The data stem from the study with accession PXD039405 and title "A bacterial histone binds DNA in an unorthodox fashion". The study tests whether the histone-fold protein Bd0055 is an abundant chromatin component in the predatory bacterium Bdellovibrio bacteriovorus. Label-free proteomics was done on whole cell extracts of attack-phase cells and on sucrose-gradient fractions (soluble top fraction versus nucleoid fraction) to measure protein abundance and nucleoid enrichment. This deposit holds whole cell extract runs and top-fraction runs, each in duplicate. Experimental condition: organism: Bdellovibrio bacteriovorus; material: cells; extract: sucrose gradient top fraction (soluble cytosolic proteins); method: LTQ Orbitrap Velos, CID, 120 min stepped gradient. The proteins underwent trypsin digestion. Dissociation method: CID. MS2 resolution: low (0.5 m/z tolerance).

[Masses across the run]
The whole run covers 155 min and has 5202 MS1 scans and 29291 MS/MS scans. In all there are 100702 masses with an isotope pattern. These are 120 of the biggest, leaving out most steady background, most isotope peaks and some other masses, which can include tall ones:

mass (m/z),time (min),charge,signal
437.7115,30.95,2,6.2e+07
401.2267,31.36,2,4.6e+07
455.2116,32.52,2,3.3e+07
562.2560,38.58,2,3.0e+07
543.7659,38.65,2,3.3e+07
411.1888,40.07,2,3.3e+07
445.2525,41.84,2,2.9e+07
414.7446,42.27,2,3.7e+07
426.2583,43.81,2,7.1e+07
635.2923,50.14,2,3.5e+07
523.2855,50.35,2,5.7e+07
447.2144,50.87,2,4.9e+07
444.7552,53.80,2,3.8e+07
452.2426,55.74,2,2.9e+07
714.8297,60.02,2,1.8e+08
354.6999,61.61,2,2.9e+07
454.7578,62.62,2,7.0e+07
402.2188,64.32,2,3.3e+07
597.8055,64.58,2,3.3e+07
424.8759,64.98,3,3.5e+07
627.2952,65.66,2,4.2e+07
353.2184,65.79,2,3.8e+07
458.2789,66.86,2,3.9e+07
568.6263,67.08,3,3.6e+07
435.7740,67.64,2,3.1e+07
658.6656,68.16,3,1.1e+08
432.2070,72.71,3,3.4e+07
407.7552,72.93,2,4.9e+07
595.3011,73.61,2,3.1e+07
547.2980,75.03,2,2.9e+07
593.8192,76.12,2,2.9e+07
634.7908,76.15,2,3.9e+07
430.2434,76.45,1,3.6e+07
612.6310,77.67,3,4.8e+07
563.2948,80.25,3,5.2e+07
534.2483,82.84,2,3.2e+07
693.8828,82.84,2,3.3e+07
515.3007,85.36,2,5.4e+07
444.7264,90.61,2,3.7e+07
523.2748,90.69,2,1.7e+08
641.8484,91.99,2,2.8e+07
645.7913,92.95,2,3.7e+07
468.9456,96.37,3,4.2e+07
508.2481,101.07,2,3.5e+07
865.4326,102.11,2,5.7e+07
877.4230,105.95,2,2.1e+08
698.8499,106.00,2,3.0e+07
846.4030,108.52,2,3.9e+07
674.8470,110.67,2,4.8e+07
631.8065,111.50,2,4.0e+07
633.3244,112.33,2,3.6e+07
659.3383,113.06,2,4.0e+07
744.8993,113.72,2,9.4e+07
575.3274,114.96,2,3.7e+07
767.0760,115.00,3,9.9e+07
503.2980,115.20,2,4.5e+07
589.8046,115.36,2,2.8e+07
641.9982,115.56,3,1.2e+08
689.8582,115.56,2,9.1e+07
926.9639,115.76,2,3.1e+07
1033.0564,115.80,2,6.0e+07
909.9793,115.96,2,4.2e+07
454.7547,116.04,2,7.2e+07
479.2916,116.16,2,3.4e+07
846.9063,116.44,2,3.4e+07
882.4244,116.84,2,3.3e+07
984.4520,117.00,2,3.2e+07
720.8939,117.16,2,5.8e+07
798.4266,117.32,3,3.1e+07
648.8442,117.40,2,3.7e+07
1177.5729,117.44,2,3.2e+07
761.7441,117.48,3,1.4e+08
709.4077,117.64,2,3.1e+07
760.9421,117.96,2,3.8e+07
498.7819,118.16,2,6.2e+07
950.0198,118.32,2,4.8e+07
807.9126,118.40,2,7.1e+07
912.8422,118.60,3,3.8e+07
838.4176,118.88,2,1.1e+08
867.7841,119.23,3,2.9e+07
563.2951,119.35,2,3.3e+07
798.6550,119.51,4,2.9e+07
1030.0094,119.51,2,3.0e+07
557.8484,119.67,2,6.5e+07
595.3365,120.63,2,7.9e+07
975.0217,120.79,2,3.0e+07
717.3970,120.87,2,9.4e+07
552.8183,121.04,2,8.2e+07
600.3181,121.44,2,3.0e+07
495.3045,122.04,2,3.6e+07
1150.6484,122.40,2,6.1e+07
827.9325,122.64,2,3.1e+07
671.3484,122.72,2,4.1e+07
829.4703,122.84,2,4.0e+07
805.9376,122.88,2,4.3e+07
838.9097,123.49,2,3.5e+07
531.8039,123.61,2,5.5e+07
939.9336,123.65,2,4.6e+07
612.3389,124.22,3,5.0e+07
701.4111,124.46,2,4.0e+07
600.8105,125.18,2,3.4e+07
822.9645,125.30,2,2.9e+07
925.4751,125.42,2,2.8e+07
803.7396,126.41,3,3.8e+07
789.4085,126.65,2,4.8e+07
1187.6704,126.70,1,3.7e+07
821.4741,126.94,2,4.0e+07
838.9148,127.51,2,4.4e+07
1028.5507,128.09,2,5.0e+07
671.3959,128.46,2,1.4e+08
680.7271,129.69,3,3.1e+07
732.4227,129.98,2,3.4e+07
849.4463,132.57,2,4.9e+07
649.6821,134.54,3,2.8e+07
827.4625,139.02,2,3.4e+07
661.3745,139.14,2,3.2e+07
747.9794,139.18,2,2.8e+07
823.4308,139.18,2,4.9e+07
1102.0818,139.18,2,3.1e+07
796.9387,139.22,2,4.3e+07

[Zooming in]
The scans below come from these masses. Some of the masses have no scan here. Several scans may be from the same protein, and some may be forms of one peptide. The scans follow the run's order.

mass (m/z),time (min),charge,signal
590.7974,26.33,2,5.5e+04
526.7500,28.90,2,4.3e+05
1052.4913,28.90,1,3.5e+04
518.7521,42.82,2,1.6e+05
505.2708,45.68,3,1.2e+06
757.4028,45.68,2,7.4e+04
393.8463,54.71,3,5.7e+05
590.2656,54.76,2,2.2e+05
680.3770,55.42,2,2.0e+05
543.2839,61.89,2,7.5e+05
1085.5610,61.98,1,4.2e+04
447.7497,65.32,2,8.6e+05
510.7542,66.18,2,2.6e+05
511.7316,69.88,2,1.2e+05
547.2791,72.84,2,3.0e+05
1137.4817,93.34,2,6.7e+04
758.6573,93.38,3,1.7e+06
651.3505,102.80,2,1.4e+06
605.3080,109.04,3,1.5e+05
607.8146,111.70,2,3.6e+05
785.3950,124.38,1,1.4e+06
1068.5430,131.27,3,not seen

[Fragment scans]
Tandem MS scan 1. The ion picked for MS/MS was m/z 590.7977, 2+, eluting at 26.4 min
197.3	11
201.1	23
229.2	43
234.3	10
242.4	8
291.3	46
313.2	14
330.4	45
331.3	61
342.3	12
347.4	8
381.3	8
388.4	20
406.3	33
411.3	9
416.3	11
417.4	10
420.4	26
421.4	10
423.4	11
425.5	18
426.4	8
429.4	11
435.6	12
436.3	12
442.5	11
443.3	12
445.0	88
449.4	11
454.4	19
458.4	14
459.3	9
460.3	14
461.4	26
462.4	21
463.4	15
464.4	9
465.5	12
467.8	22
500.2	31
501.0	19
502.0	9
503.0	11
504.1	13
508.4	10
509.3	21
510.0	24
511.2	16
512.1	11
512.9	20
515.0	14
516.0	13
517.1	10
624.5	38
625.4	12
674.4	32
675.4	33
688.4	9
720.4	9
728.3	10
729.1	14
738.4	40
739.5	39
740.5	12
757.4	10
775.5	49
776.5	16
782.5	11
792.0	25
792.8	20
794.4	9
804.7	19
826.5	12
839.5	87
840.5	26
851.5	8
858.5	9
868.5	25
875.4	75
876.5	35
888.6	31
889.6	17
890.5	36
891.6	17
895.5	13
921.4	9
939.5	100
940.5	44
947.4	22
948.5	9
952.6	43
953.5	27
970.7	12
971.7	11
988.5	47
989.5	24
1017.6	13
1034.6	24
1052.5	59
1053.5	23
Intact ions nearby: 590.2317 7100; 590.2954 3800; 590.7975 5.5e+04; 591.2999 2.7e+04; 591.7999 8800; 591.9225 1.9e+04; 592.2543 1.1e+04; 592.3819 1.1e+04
Identified fragments: 234.3 [y_2] | 242.4 [b_2] | 313.2 [b_3] | 406.3 [y_4] | 442.5 [b_4] | 624.5 [y_6] | 625.4 [y_6 iso1] | 757.4 [b_7-H2O] | 775.5 [b_7] | 776.5 [b_7 iso1] | 858.5 [b_8-H2O] | 868.5 [y_8] | 939.5 [y_9] | 940.5 [y_9 iso1] | 947.4 [b_9] | 948.5 [b_9 iso1] | 1017.6 [b_10-NH3] | 1034.6 [b_10] | 1052.5 [y_10] | 1053.5 [y_10 iso1]
Potential peptides:
  KLAEDAM[Oxidation]TASK	firm, 99%

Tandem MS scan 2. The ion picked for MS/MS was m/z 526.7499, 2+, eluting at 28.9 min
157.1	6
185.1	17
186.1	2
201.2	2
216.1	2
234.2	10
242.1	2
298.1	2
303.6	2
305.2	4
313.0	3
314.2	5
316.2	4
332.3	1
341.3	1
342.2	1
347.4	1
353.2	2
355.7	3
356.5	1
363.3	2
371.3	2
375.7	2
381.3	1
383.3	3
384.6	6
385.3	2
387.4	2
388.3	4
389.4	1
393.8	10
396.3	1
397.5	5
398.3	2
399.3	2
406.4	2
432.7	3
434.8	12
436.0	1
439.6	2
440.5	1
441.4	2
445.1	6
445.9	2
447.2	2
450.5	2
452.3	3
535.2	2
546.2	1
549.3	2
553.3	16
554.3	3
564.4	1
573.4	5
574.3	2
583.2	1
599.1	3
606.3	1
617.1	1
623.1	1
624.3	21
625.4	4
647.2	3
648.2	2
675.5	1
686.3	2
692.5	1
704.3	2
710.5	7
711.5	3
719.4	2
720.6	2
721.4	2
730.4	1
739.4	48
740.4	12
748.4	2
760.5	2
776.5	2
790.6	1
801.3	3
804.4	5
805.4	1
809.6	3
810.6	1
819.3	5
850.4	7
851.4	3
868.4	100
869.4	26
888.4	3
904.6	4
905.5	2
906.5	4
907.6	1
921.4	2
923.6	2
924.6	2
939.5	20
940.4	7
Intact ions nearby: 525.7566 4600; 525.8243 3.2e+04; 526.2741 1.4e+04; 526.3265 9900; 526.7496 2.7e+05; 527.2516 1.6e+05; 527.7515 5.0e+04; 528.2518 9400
Compared with scan 1, the neutral mass is about 128.10 Da lighter. Recurring here: scan 1's y_2, y_6, y_8 and y_9. Moved by the same mass: that scan's b_3 to 185.1 (b_2 here), b_4 to 314.2 (b_3 here), b_9 to 819.3 (b_8 here), b_10 to 906.5 (b_9 here).
Identified fragments: 157.1 [a_2] | 185.1 [b_2] | 234.2 [y_2] | 305.2 [y_3] | 314.2 [b_3] | 388.3 [y_4-H2O] | 389.4 [y_4-H2O iso1] | 434.8 [y_8(2+)] | 535.2 [y_5-H2O] | 553.3 [y_5] | 554.3 [y_5 iso1] | 624.3 [y_6] | 625.4 [y_6 iso1] | 721.4 [y_7-H2O] | 739.4 [y_7] | 740.4 [y_7 iso1] | 748.4 [b_7] | 801.3 [b_8-H2O] | 819.3 [b_8] | 850.4 [y_8-H2O] | 868.4 [y_8] | 869.4 [y_8 iso1] | 888.4 [b_9-H2O] | 906.5 [b_9] | 907.6 [b_9 iso1] | 939.5 [y_9] | 940.4 [y_9 iso1]
Potential peptides:
  LAEDAM[Oxidation]TASK	firm, 99%

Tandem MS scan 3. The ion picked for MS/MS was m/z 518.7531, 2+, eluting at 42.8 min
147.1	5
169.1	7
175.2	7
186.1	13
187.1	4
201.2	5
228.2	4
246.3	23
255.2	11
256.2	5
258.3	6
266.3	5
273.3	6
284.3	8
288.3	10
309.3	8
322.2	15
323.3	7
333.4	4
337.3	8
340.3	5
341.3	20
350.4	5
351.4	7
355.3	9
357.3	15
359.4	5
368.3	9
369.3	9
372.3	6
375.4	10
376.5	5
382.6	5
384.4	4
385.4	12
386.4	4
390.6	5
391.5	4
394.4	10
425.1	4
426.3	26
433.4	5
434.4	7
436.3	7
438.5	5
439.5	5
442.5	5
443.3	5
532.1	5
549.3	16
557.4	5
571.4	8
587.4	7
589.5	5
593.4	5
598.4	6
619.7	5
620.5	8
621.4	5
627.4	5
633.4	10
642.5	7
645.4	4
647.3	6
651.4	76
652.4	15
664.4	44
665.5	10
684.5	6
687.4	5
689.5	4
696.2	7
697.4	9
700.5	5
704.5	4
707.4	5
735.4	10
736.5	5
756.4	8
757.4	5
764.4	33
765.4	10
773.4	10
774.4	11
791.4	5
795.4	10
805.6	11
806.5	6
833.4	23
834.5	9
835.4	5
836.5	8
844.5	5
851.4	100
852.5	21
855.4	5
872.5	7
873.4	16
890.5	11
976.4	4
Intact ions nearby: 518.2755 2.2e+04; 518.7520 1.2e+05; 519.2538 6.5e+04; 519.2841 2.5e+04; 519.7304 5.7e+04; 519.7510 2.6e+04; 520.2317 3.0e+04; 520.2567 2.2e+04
Identified fragments: 147.1 [y_1] | 169.1 [b_2-NH3] | 186.1 [b_2] | 228.2 [y_2-H2O] | 246.3 [y_2] | 255.2 [b_3-H2O] | 273.3 [b_3] | 357.3 [y_3-H2O] | 369.3 [b_4-NH3] | 375.4 [y_3] | 426.3 [y_7(2+)] | 633.4 [y_5-H2O] | 651.4 [y_5] | 652.4 [y_5 iso1] | 764.4 [y_6] | 765.4 [y_6 iso1] | 773.4 [b_7-H2O] | 774.4 [b_7-NH3] | 791.4 [b_7] | 833.4 [y_7-H2O] | 834.5 [y_7-H2O iso1] | 851.4 [y_7] | 852.5 [y_7 iso1] | 872.5 [b_8-H2O] | 873.4 [b_8-NH3] | 890.5 [b_8]
Potential peptides:
  ANSLM[Oxidation]EEVK	firm, 98%

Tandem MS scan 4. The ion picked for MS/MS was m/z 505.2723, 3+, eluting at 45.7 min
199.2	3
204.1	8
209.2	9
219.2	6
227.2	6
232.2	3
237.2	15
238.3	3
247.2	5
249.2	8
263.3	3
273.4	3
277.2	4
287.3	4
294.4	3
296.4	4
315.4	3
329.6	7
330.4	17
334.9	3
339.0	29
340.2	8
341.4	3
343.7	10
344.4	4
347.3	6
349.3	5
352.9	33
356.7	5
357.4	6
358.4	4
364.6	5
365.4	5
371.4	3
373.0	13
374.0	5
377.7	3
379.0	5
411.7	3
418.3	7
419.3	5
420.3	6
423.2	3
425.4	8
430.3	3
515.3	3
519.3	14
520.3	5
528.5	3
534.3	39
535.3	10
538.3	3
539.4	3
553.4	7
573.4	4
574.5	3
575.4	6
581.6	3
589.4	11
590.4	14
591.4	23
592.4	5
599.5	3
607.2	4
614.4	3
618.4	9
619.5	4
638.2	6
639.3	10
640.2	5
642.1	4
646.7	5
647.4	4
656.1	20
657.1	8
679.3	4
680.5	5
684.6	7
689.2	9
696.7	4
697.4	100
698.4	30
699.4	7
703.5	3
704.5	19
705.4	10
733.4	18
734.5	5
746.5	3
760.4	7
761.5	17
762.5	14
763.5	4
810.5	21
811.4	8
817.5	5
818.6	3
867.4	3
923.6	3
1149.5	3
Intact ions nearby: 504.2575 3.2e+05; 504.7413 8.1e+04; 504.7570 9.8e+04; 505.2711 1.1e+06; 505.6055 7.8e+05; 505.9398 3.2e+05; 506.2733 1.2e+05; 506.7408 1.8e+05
Identified fragments: 204.1 [y_2] | 209.2 [a_2] | 219.2 [b_2-H2O] | 237.2 [b_2] | 340.2 [y_6-H2O(2+)] | 343.7 [b_6-H2O(2+)] | 347.3 [b_3-H2O] | 349.3 [y_6(2+)] | 352.9 [b_6(2+)] | 534.3 [y_5] | 535.3 [y_5 iso1] | 573.4 [b_5-H2O] | 575.4 [y_10(2+)] | 591.4 [b_5 or b_10(2+)] | 639.3 [y_11(2+)] | 656.1 [b_11(2+)] | 689.2 [y_12(2+)] | 697.4 [y_6] | 698.4 [y_6 iso1] | 704.5 [b_6] | 705.4 [b_6 iso1] | 810.5 [y_7] | 811.4 [y_7 iso1] | 817.5 [b_7] | 818.6 [b_7 iso1] | 923.6 [y_8]
Potential peptides:
  HVKPELIYSNEGK	firm, 99%

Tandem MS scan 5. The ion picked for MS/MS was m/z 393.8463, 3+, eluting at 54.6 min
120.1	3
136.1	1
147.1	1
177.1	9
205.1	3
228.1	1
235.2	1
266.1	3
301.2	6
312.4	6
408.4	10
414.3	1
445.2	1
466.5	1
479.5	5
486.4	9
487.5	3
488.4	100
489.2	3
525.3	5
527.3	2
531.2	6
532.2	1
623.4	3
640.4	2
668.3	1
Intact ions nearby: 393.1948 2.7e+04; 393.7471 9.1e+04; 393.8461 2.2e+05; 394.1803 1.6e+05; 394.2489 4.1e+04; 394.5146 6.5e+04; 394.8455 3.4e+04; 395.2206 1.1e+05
Identified fragments: 120.1 [immonium F] | 177.1 [a_2] | 205.1 [b_2] | 266.1 [y_5(2+)] | 408.4 [y_7(2+)] | 488.4 [y_8(2+)] | 531.2 [y_5] | 532.2 [y_5 iso1] | 668.3 [y_6]
Potential peptides:
  GFC[Carbamidomethyl]FHPESAK	firm, 99%

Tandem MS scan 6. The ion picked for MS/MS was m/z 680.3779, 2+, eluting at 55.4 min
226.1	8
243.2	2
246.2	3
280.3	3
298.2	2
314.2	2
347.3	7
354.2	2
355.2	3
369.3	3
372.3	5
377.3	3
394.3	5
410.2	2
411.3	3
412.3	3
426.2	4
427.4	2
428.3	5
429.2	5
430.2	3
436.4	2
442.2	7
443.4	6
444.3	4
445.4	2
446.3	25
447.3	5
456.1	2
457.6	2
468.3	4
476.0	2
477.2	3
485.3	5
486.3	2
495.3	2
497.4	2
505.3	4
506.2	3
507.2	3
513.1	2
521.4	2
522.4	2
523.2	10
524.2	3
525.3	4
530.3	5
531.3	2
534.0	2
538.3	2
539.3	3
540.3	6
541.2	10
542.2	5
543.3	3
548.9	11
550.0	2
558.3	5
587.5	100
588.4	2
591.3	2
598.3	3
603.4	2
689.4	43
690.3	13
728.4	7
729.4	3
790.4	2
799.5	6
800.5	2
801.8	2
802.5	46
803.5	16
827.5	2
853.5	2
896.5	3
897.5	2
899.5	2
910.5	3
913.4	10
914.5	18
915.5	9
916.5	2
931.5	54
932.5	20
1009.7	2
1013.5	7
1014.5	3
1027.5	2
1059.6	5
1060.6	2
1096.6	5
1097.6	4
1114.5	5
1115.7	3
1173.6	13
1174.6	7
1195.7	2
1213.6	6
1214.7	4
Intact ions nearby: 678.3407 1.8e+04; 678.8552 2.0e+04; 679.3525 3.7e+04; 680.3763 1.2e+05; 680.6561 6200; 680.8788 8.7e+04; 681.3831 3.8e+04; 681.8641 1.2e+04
Identified fragments: none
Potential peptides: unidentified

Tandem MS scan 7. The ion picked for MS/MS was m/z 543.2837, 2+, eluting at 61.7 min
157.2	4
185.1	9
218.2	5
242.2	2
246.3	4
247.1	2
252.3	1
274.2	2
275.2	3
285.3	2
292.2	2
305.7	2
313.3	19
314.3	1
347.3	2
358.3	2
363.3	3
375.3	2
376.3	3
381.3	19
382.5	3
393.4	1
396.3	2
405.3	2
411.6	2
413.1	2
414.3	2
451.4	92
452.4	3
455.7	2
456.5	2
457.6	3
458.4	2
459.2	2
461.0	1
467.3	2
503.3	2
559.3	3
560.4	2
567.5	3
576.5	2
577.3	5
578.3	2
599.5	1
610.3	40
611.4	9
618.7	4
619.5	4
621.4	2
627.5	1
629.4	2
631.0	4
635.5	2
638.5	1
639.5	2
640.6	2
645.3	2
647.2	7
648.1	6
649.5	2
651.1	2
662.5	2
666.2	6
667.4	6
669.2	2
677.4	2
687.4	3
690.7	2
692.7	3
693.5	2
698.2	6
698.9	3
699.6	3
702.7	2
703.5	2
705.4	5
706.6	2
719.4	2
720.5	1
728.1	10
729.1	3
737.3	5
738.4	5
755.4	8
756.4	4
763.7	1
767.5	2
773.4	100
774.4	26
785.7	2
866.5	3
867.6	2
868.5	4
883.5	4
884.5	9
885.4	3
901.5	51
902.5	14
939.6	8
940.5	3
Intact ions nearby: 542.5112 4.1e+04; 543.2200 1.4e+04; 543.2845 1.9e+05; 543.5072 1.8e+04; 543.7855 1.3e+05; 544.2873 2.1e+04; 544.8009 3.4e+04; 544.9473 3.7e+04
Identified fragments: 157.2 [a_2] | 185.1 [b_2] | 218.2 [y_2] | 313.3 [b_3] | 363.3 [y_3-H2O] | 381.3 [y_3] | 382.5 [y_3 iso1] | 451.4 [y_7(2+)] | 559.3 [b_5-H2O] | 577.3 [b_5] | 578.3 [b_5 iso1] | 610.3 [y_5] | 611.4 [y_5 iso1] | 687.4 [b_6-H2O] | 705.4 [b_6] | 706.6 [b_6 iso1] | 755.4 [y_6-H2O] | 773.4 [y_6] | 774.4 [y_6 iso1] | 868.5 [b_7] | 883.5 [y_7-H2O] | 884.5 [y_7-NH3] | 885.4 [y_7-NH3 iso1] | 901.5 [y_7] | 902.5 [y_7 iso1] | 939.6 [b_8] | 940.5 [b_8 iso1]
Potential peptides:
  ALQYTQYAK	firm, 99%

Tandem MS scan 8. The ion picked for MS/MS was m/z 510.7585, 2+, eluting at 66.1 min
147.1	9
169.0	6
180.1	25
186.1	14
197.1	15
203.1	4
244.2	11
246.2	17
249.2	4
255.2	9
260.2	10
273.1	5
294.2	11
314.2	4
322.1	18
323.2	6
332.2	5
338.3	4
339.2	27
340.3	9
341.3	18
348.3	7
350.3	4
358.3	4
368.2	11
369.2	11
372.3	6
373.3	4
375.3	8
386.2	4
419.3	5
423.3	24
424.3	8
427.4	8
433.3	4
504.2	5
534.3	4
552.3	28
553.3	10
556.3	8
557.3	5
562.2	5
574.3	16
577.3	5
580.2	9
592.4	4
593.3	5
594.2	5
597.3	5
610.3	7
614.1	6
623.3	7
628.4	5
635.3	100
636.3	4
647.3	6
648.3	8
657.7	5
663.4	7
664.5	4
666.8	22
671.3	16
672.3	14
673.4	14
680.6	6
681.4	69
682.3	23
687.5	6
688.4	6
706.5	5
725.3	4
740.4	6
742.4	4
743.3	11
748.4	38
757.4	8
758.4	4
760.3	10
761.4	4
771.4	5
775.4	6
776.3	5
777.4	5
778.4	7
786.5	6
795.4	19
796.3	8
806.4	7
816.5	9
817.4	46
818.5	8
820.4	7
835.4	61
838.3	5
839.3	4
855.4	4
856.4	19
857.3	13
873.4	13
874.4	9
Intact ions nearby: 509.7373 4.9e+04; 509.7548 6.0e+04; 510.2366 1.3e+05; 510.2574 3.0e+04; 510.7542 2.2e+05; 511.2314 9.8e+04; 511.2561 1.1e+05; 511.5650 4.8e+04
Against scan 3, the neutral mass is about 15.99 Da lighter. Shared peaks include scan 3's b_2, b_3, y_1 and y_2. Shifted by that mass: that scan's b_7 to 775.4, y_5 to 635.3, y_6 to 748.4, y_7 to 835.4.
Identified fragments: 147.1 [y_1] | 169.0 [b_2-NH3] | 186.1 [b_2] | 246.2 [y_2] | 255.2 [b_3-H2O] | 273.1 [b_3] | 368.2 [b_4-H2O] | 386.2 [b_4] | 504.2 [y_4] | 635.3 [y_5] | 636.3 [y_5 iso1] | 748.4 [y_6] | 757.4 [b_7-H2O] | 775.4 [b_7] | 817.4 [y_7-H2O] | 818.5 [y_7-H2O iso1] | 835.4 [y_7] | 856.4 [b_8-H2O]
Potential peptides:
  ANSLMEEVK	good, 90%

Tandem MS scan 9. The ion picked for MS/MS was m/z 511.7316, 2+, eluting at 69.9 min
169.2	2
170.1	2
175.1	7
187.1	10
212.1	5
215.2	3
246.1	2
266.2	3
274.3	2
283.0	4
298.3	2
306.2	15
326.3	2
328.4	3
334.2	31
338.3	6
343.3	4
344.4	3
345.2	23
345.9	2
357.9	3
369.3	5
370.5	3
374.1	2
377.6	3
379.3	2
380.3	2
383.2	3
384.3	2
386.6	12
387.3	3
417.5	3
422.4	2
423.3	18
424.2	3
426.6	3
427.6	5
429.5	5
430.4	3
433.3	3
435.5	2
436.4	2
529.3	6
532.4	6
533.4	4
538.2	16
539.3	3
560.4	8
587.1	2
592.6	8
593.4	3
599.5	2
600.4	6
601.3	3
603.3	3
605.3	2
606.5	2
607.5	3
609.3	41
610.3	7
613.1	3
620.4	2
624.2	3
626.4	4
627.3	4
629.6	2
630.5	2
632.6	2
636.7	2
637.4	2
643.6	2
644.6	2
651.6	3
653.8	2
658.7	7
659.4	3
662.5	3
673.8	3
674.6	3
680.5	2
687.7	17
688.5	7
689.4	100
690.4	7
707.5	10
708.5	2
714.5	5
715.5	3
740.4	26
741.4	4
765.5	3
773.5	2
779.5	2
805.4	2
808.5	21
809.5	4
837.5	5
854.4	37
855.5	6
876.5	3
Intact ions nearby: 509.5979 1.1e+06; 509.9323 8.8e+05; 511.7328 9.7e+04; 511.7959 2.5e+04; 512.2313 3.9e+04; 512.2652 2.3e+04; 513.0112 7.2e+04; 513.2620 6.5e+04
Identified fragments: 169.2 [b_2] | 266.2 [b_3-NH3] | 423.3 [y_3] | 424.2 [y_3 iso1] | 538.2 [y_4] | 539.3 [y_4 iso1] | 600.4 [b_6] | 609.3 [y_5] | 610.3 [y_5 iso1] | 740.4 [y_6] | 741.4 [y_6 iso1] | 854.4 [y_7] | 855.5 [y_7 iso1] | 876.5 [b_8]
Potential peptides:
  APNMADFEK	good, 95%

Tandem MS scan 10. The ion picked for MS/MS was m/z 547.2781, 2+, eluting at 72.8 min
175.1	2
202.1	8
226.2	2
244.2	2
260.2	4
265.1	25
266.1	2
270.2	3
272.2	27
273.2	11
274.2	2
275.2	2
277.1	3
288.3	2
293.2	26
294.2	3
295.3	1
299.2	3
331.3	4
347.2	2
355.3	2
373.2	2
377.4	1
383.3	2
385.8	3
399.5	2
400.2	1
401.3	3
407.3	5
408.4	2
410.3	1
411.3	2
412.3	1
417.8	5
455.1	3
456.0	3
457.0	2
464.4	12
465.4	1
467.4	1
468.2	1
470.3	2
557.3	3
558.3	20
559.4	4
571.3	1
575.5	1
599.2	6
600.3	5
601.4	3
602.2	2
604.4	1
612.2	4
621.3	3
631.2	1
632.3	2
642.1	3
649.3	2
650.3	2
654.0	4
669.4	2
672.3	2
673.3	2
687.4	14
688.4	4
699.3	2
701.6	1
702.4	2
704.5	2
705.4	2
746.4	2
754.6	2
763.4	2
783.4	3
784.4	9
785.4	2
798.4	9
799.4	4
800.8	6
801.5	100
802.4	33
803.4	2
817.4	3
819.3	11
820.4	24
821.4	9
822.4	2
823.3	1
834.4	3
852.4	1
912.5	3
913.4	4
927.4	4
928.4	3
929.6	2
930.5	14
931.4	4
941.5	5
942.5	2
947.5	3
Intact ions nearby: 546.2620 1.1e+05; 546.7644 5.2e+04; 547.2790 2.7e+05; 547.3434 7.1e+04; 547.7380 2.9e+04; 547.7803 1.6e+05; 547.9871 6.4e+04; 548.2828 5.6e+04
Identified fragments: 260.2 [y_2] | 265.1 [a_2] | 293.2 [b_2] | 331.3 [y_3] | 401.3 [y_7(2+)] | 407.3 [b_3] | 408.4 [b_3 iso1] | 558.3 [y_5] | 559.4 [y_5 iso1] | 621.3 [a_5] | 632.3 [b_5-NH3] | 649.3 [b_5] | 687.4 [y_6] | 688.4 [y_6 iso1] | 783.4 [y_7-H2O] | 784.4 [y_7-NH3] | 785.4 [y_7-NH3 iso1] | 801.5 [y_7] | 802.4 [y_7 iso1] | 817.4 [b_7-NH3] | 834.4 [b_7] | 912.5 [y_8-H2O] | 913.4 [y_8-NH3] | 930.5 [y_8] | 931.4 [y_8 iso1] | 947.5 [b_8]
Potential peptides:
  YENELNALK	firm, 99%

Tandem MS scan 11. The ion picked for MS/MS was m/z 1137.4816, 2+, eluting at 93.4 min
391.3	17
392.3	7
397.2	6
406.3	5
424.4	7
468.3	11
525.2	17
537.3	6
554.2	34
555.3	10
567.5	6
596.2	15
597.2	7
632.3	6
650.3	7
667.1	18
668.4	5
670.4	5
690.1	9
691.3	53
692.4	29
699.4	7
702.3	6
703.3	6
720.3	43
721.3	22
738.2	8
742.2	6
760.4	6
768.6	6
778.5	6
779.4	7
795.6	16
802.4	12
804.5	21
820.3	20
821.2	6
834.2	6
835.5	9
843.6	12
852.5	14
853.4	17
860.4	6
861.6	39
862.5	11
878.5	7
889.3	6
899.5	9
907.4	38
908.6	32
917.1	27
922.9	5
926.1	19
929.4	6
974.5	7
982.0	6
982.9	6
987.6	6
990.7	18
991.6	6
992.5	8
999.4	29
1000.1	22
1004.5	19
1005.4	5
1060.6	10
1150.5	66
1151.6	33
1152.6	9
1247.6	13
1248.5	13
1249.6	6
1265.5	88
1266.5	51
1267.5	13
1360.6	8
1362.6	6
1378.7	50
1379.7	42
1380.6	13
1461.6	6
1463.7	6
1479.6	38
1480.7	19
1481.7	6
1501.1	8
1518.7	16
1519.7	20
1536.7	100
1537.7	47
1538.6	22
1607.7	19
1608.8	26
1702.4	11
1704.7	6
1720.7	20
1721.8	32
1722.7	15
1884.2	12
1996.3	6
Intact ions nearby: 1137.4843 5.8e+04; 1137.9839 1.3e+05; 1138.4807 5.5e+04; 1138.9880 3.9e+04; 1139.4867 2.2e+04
Identified fragments: 391.3 [y_3] | 406.3 [b_3-H2O] | 424.4 [b_3] | 525.2 [a_4] | 537.3 [y_4-NH3] | 554.2 [y_4] | 555.3 [y_4 iso1] | 650.3 [b_5-NH3] | 690.1 [y_11(2+)] | 691.3 [y_5] | 692.4 [y_5 iso1] | 720.3 [b_6-H2O] | 738.2 [b_6] | 802.4 [y_6-H2O] | 804.5 [y_14(2+)] | 820.3 [y_6] | 821.2 [y_6 iso1] | 861.6 [y_15(2+)] | 878.5 [b_8-H2O] | 889.3 [y_7-H2O] | 907.4 [y_7] | 917.1 [y_16-H2O(2+)] | 926.1 [y_16(2+)] | 992.5 [b_9-NH3] | 999.4 [y_17(2+)] | 1004.5 [y_8-NH3] | 1005.4 [y_8-NH3 iso1] | 1150.5 [y_9] | 1151.6 [y_9 iso1] | 1247.6 [y_10-H2O] | 1265.5 [y_10] | 1266.5 [y_10 iso1] | 1360.6 [y_11-H2O] | 1378.7 [y_11] | 1379.7 [y_11 iso1] | 1461.6 [y_12-H2O] | 1479.6 [y_12] | 1480.7 [y_12 iso1] | 1518.7 [y_13-H2O] | 1519.7 [y_13-NH3] | 1536.7 [y_13] | 1537.7 [y_13 iso1] | 1607.7 [y_14] | 1704.7 [y_15-NH3] | 1720.7 [b_15] | 1721.8 [y_15] | 1722.7 [y_15 iso1]
Potential peptides:
  EFFENAGTLDENSEHYESR	firm, 99%

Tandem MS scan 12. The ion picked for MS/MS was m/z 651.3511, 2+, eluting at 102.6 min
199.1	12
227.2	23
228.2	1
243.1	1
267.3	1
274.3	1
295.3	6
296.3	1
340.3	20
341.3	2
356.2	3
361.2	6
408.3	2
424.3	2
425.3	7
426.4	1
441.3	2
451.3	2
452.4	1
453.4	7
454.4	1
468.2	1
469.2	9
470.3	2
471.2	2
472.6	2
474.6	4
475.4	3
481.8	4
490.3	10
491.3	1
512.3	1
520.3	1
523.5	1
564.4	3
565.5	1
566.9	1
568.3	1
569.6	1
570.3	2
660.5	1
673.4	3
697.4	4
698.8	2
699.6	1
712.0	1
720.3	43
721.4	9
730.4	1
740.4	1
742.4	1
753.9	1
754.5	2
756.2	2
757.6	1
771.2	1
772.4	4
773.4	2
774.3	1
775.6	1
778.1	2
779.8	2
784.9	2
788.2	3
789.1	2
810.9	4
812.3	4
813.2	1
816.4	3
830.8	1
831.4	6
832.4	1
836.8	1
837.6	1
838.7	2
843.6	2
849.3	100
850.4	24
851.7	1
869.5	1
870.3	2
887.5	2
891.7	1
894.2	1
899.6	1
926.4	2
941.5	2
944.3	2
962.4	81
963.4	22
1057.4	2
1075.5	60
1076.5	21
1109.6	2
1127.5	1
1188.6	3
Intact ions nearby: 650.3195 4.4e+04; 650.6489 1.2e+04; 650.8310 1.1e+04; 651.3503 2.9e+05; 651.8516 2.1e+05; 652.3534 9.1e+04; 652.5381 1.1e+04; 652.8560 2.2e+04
Identified fragments: 199.1 [a_2] | 227.2 [b_2] | 340.3 [b_3] | 361.2 [y_3] | 453.4 [b_4] | 454.4 [b_4 iso1] | 481.8 [y_8(2+)] | 490.3 [y_4] | 491.3 [y_4 iso1] | 564.4 [b_5-H2O] | 565.5 [b_5-H2O iso1] | 697.4 [b_6] | 720.3 [y_6] | 721.4 [y_6 iso1] | 831.4 [y_7-H2O] | 849.3 [y_7] | 850.4 [y_7 iso1] | 941.5 [b_8] | 962.4 [y_8] | 963.4 [y_8 iso1] | 1075.5 [y_9] | 1076.5 [y_9 iso1] | 1188.6 [y_10]
Potential peptides:
  ILILEDDESVR	firm, 99%

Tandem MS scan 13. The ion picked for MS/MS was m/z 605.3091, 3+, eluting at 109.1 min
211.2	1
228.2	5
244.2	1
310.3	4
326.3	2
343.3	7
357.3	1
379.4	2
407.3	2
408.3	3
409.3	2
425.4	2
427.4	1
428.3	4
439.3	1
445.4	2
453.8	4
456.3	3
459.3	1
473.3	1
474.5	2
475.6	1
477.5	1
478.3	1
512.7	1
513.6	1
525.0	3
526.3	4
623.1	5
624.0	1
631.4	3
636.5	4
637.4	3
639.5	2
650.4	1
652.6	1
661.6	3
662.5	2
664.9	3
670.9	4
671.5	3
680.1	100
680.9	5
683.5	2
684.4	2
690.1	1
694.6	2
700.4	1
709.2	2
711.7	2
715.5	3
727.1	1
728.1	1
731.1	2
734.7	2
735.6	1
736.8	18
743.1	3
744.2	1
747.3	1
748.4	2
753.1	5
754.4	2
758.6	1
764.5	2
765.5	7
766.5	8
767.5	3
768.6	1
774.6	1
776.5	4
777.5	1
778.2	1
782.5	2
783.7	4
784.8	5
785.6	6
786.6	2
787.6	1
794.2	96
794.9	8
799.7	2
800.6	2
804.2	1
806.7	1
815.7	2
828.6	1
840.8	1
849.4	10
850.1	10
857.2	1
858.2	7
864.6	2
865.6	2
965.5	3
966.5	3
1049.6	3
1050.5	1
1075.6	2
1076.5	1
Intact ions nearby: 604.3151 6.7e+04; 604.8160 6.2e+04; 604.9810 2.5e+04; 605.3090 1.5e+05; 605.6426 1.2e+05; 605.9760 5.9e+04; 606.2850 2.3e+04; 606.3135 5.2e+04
Identified fragments: 228.2 [b_2] | 310.3 [y_2] | 343.3 [b_3] | 456.3 [b_4] | 631.4 [y_10(2+)] | 680.1 [y_11(2+)] | 736.8 [y_12(2+)] | 753.1 [b_13(2+)] | 776.5 [y_6] | 777.5 [y_6 iso1] | 794.2 [y_13(2+)] | 849.4 [y_14-H2O(2+) or y_14-NH3(2+)] | 858.2 [y_14(2+)] | 1075.6 [y_9] | 1076.5 [y_9 iso1]
Potential peptides:
  VQDIPWGELHTVEYK	firm, 99%

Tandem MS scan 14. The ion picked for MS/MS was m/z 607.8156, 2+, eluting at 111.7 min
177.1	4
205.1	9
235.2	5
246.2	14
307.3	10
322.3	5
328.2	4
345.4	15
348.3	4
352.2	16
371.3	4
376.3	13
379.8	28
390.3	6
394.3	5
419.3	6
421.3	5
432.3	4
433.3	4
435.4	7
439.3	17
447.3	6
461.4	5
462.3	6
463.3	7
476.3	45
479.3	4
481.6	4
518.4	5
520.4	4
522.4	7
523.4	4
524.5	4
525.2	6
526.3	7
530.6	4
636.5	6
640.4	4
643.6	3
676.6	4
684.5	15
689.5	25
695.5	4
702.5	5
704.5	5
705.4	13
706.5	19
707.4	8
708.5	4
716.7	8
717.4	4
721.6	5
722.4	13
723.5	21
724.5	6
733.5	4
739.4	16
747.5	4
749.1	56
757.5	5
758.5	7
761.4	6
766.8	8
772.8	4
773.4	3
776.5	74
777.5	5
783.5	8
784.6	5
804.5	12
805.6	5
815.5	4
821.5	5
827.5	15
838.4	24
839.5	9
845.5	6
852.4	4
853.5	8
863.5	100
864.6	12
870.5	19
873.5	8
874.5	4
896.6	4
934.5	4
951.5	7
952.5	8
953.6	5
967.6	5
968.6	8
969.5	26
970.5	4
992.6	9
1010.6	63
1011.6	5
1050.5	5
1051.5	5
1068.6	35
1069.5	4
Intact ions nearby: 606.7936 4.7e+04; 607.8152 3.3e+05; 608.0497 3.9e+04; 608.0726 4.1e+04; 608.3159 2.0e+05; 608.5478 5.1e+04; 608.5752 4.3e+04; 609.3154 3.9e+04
Identified fragments: 177.1 [a_2] | 205.1 [b_2] | 246.2 [y_2] | 328.2 [y_3-NH3] | 345.4 [y_3 or y_6(2+)] | 352.2 [b_3] | 379.8 [y_7-H2O(2+)] | 421.3 [b_4-H2O] | 439.3 [b_4] | 476.3 [y_4] | 526.3 [b_5] | 640.4 [b_6] | 689.5 [y_6] | 722.4 [b_7-NH3] | 739.4 [b_7] | 758.5 [y_7-H2O] | 776.5 [y_7] | 777.5 [y_7 iso1] | 845.5 [y_8-H2O] | 852.4 [b_8-H2O] | 853.5 [b_8-NH3] | 863.5 [y_8] | 864.6 [y_8 iso1] | 870.5 [b_8] | 951.5 [b_9-H2O] | 952.5 [b_9-NH3] | 953.6 [b_9-NH3 iso1] | 969.5 [b_9] | 970.5 [b_9 iso1] | 992.6 [y_9-H2O] | 1010.6 [y_9] | 1011.6 [y_9 iso1] | 1050.5 [b_10-H2O] | 1051.5 [b_10-NH3] | 1068.6 [b_10] | 1069.5 [b_10 iso1]
Potential peptides:
  GFFSSNVMVVK	firm, 99%

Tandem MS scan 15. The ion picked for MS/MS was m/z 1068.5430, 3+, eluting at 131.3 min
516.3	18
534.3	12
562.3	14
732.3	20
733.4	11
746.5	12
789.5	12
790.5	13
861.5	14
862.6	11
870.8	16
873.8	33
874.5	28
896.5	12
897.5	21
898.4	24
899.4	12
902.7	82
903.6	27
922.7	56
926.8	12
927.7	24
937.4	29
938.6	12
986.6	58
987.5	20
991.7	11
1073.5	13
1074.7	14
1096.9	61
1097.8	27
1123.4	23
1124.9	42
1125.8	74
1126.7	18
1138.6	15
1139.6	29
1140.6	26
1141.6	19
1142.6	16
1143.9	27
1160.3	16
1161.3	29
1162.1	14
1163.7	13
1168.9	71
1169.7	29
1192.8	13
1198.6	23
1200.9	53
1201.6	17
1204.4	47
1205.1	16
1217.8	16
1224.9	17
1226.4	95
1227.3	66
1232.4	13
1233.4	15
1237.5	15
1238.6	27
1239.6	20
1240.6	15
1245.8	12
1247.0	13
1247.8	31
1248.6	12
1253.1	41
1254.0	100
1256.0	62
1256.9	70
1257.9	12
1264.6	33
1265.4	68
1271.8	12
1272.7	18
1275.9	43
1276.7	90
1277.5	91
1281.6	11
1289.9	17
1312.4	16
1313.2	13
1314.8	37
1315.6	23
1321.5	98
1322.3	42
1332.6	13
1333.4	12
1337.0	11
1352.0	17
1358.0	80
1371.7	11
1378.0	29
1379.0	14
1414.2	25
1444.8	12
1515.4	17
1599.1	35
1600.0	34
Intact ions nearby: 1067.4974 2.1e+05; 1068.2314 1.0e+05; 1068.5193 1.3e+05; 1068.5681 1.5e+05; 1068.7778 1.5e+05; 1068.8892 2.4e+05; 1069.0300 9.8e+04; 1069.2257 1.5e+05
Identified fragments: 516.3 [y_4-NH3 or b_9(2+)] | 562.3 [b_5] | 790.5 [y_6] | 873.8 [y_14(2+)] | 922.7 [y_15(2+)] | 937.4 [y_7] | 938.6 [y_7 iso1] | 1143.9 [y_19(2+)] | 1163.7 [y_9] | 1200.9 [y_20(2+)] | 1264.6 [y_21(2+)] | 1271.8 [b_22(2+)] | 1272.7 [b_11] | 1276.7 [y_10] | 1321.5 [y_22(2+)] | 1378.0 [y_23(2+)]
Potential peptides:
  IGDYLIQNNQLSPHAFDLILM[Oxidation]EQMNIR selected as M+1	good, 90%
  IGDYLIQNNQLSPHAFDLILMEQM[Oxidation]NIR selected as M+1	speculative, 5%

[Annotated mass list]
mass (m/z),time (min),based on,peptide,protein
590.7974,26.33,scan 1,KLAEDAM[Oxidation]TASK,Two-component response regulator (Q6MKI8)
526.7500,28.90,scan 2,LAEDAM[Oxidation]TASK,Two-component response regulator (Q6MKI8)
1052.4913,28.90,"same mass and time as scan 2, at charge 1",LAEDAM[Oxidation]TASK,Two-component response regulator (Q6MKI8)
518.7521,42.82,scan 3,ANSLM[Oxidation]EEVK,Two-component response regulator (Q6MKI8)
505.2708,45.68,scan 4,HVKPELIYSNEGK,Uncharacterized protein (Q6MPJ6)
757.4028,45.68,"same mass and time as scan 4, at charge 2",HVKPELIYSNEGK,Uncharacterized protein (Q6MPJ6)
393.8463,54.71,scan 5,GFC[Carbamidomethyl]FHPESAK,Uncharacterized protein (Q6MPJ6)
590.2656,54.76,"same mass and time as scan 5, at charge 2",GFC[Carbamidomethyl]FHPESAK,Uncharacterized protein (Q6MPJ6)
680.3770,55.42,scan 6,not assigned,-
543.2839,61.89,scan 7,ALQYTQYAK,Two-component response regulator (Q6MKI8)
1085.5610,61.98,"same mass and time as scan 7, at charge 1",ALQYTQYAK,Two-component response regulator (Q6MKI8)
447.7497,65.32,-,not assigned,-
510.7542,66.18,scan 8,ANSLMEEVK,Two-component response regulator (Q6MKI8)
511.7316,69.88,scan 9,APNMADFEK,Penicillin G acylase (Q6MKS0)
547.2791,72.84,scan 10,YENELNALK,Penicillin G acylase (Q6MKS0)
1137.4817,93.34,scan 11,EFFENAGTLDENSEHYESR,Uncharacterized protein (Q6MPJ6)
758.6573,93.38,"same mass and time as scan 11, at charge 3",EFFENAGTLDENSEHYESR,Uncharacterized protein (Q6MPJ6)
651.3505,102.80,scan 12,ILILEDDESVR,Two-component response regulator (Q6MKI8)
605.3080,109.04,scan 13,VQDIPWGELHTVEYK,Penicillin G acylase (Q6MKS0)
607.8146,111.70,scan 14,GFFSSNVMVVK,Uncharacterized protein (Q6MPJ6)
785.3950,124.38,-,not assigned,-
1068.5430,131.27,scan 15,IGDYLIQNNQLSPHAFDLILM[Oxidation]EQMNIR selected as M+1 (site uncertain),Two-component response regulator (Q6MKI8)

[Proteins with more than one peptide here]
- Scans 1, 2, 3, 7, 8, 12 and 15: 6 peptides of Two-component response regulator (Bd2402, Q6MKI8). These scans cover residues 8-18, 242-268, 466-476, 499-507 and 509-517 of its 642 residues.
- Scans 4, 5, 11 and 14: 4 peptides of Uncharacterized protein (Bd0857, Q6MPJ6). These scans cover residues 30-48, 121-131, 161-170 and 207-219 of its 222 residues.
- Scans 9, 10 and 13: 3 peptides of Penicillin G acylase (Bd2313, Q6MKS0). These scans cover residues 377-385, 529-537 and 618-632 of its 743 residues.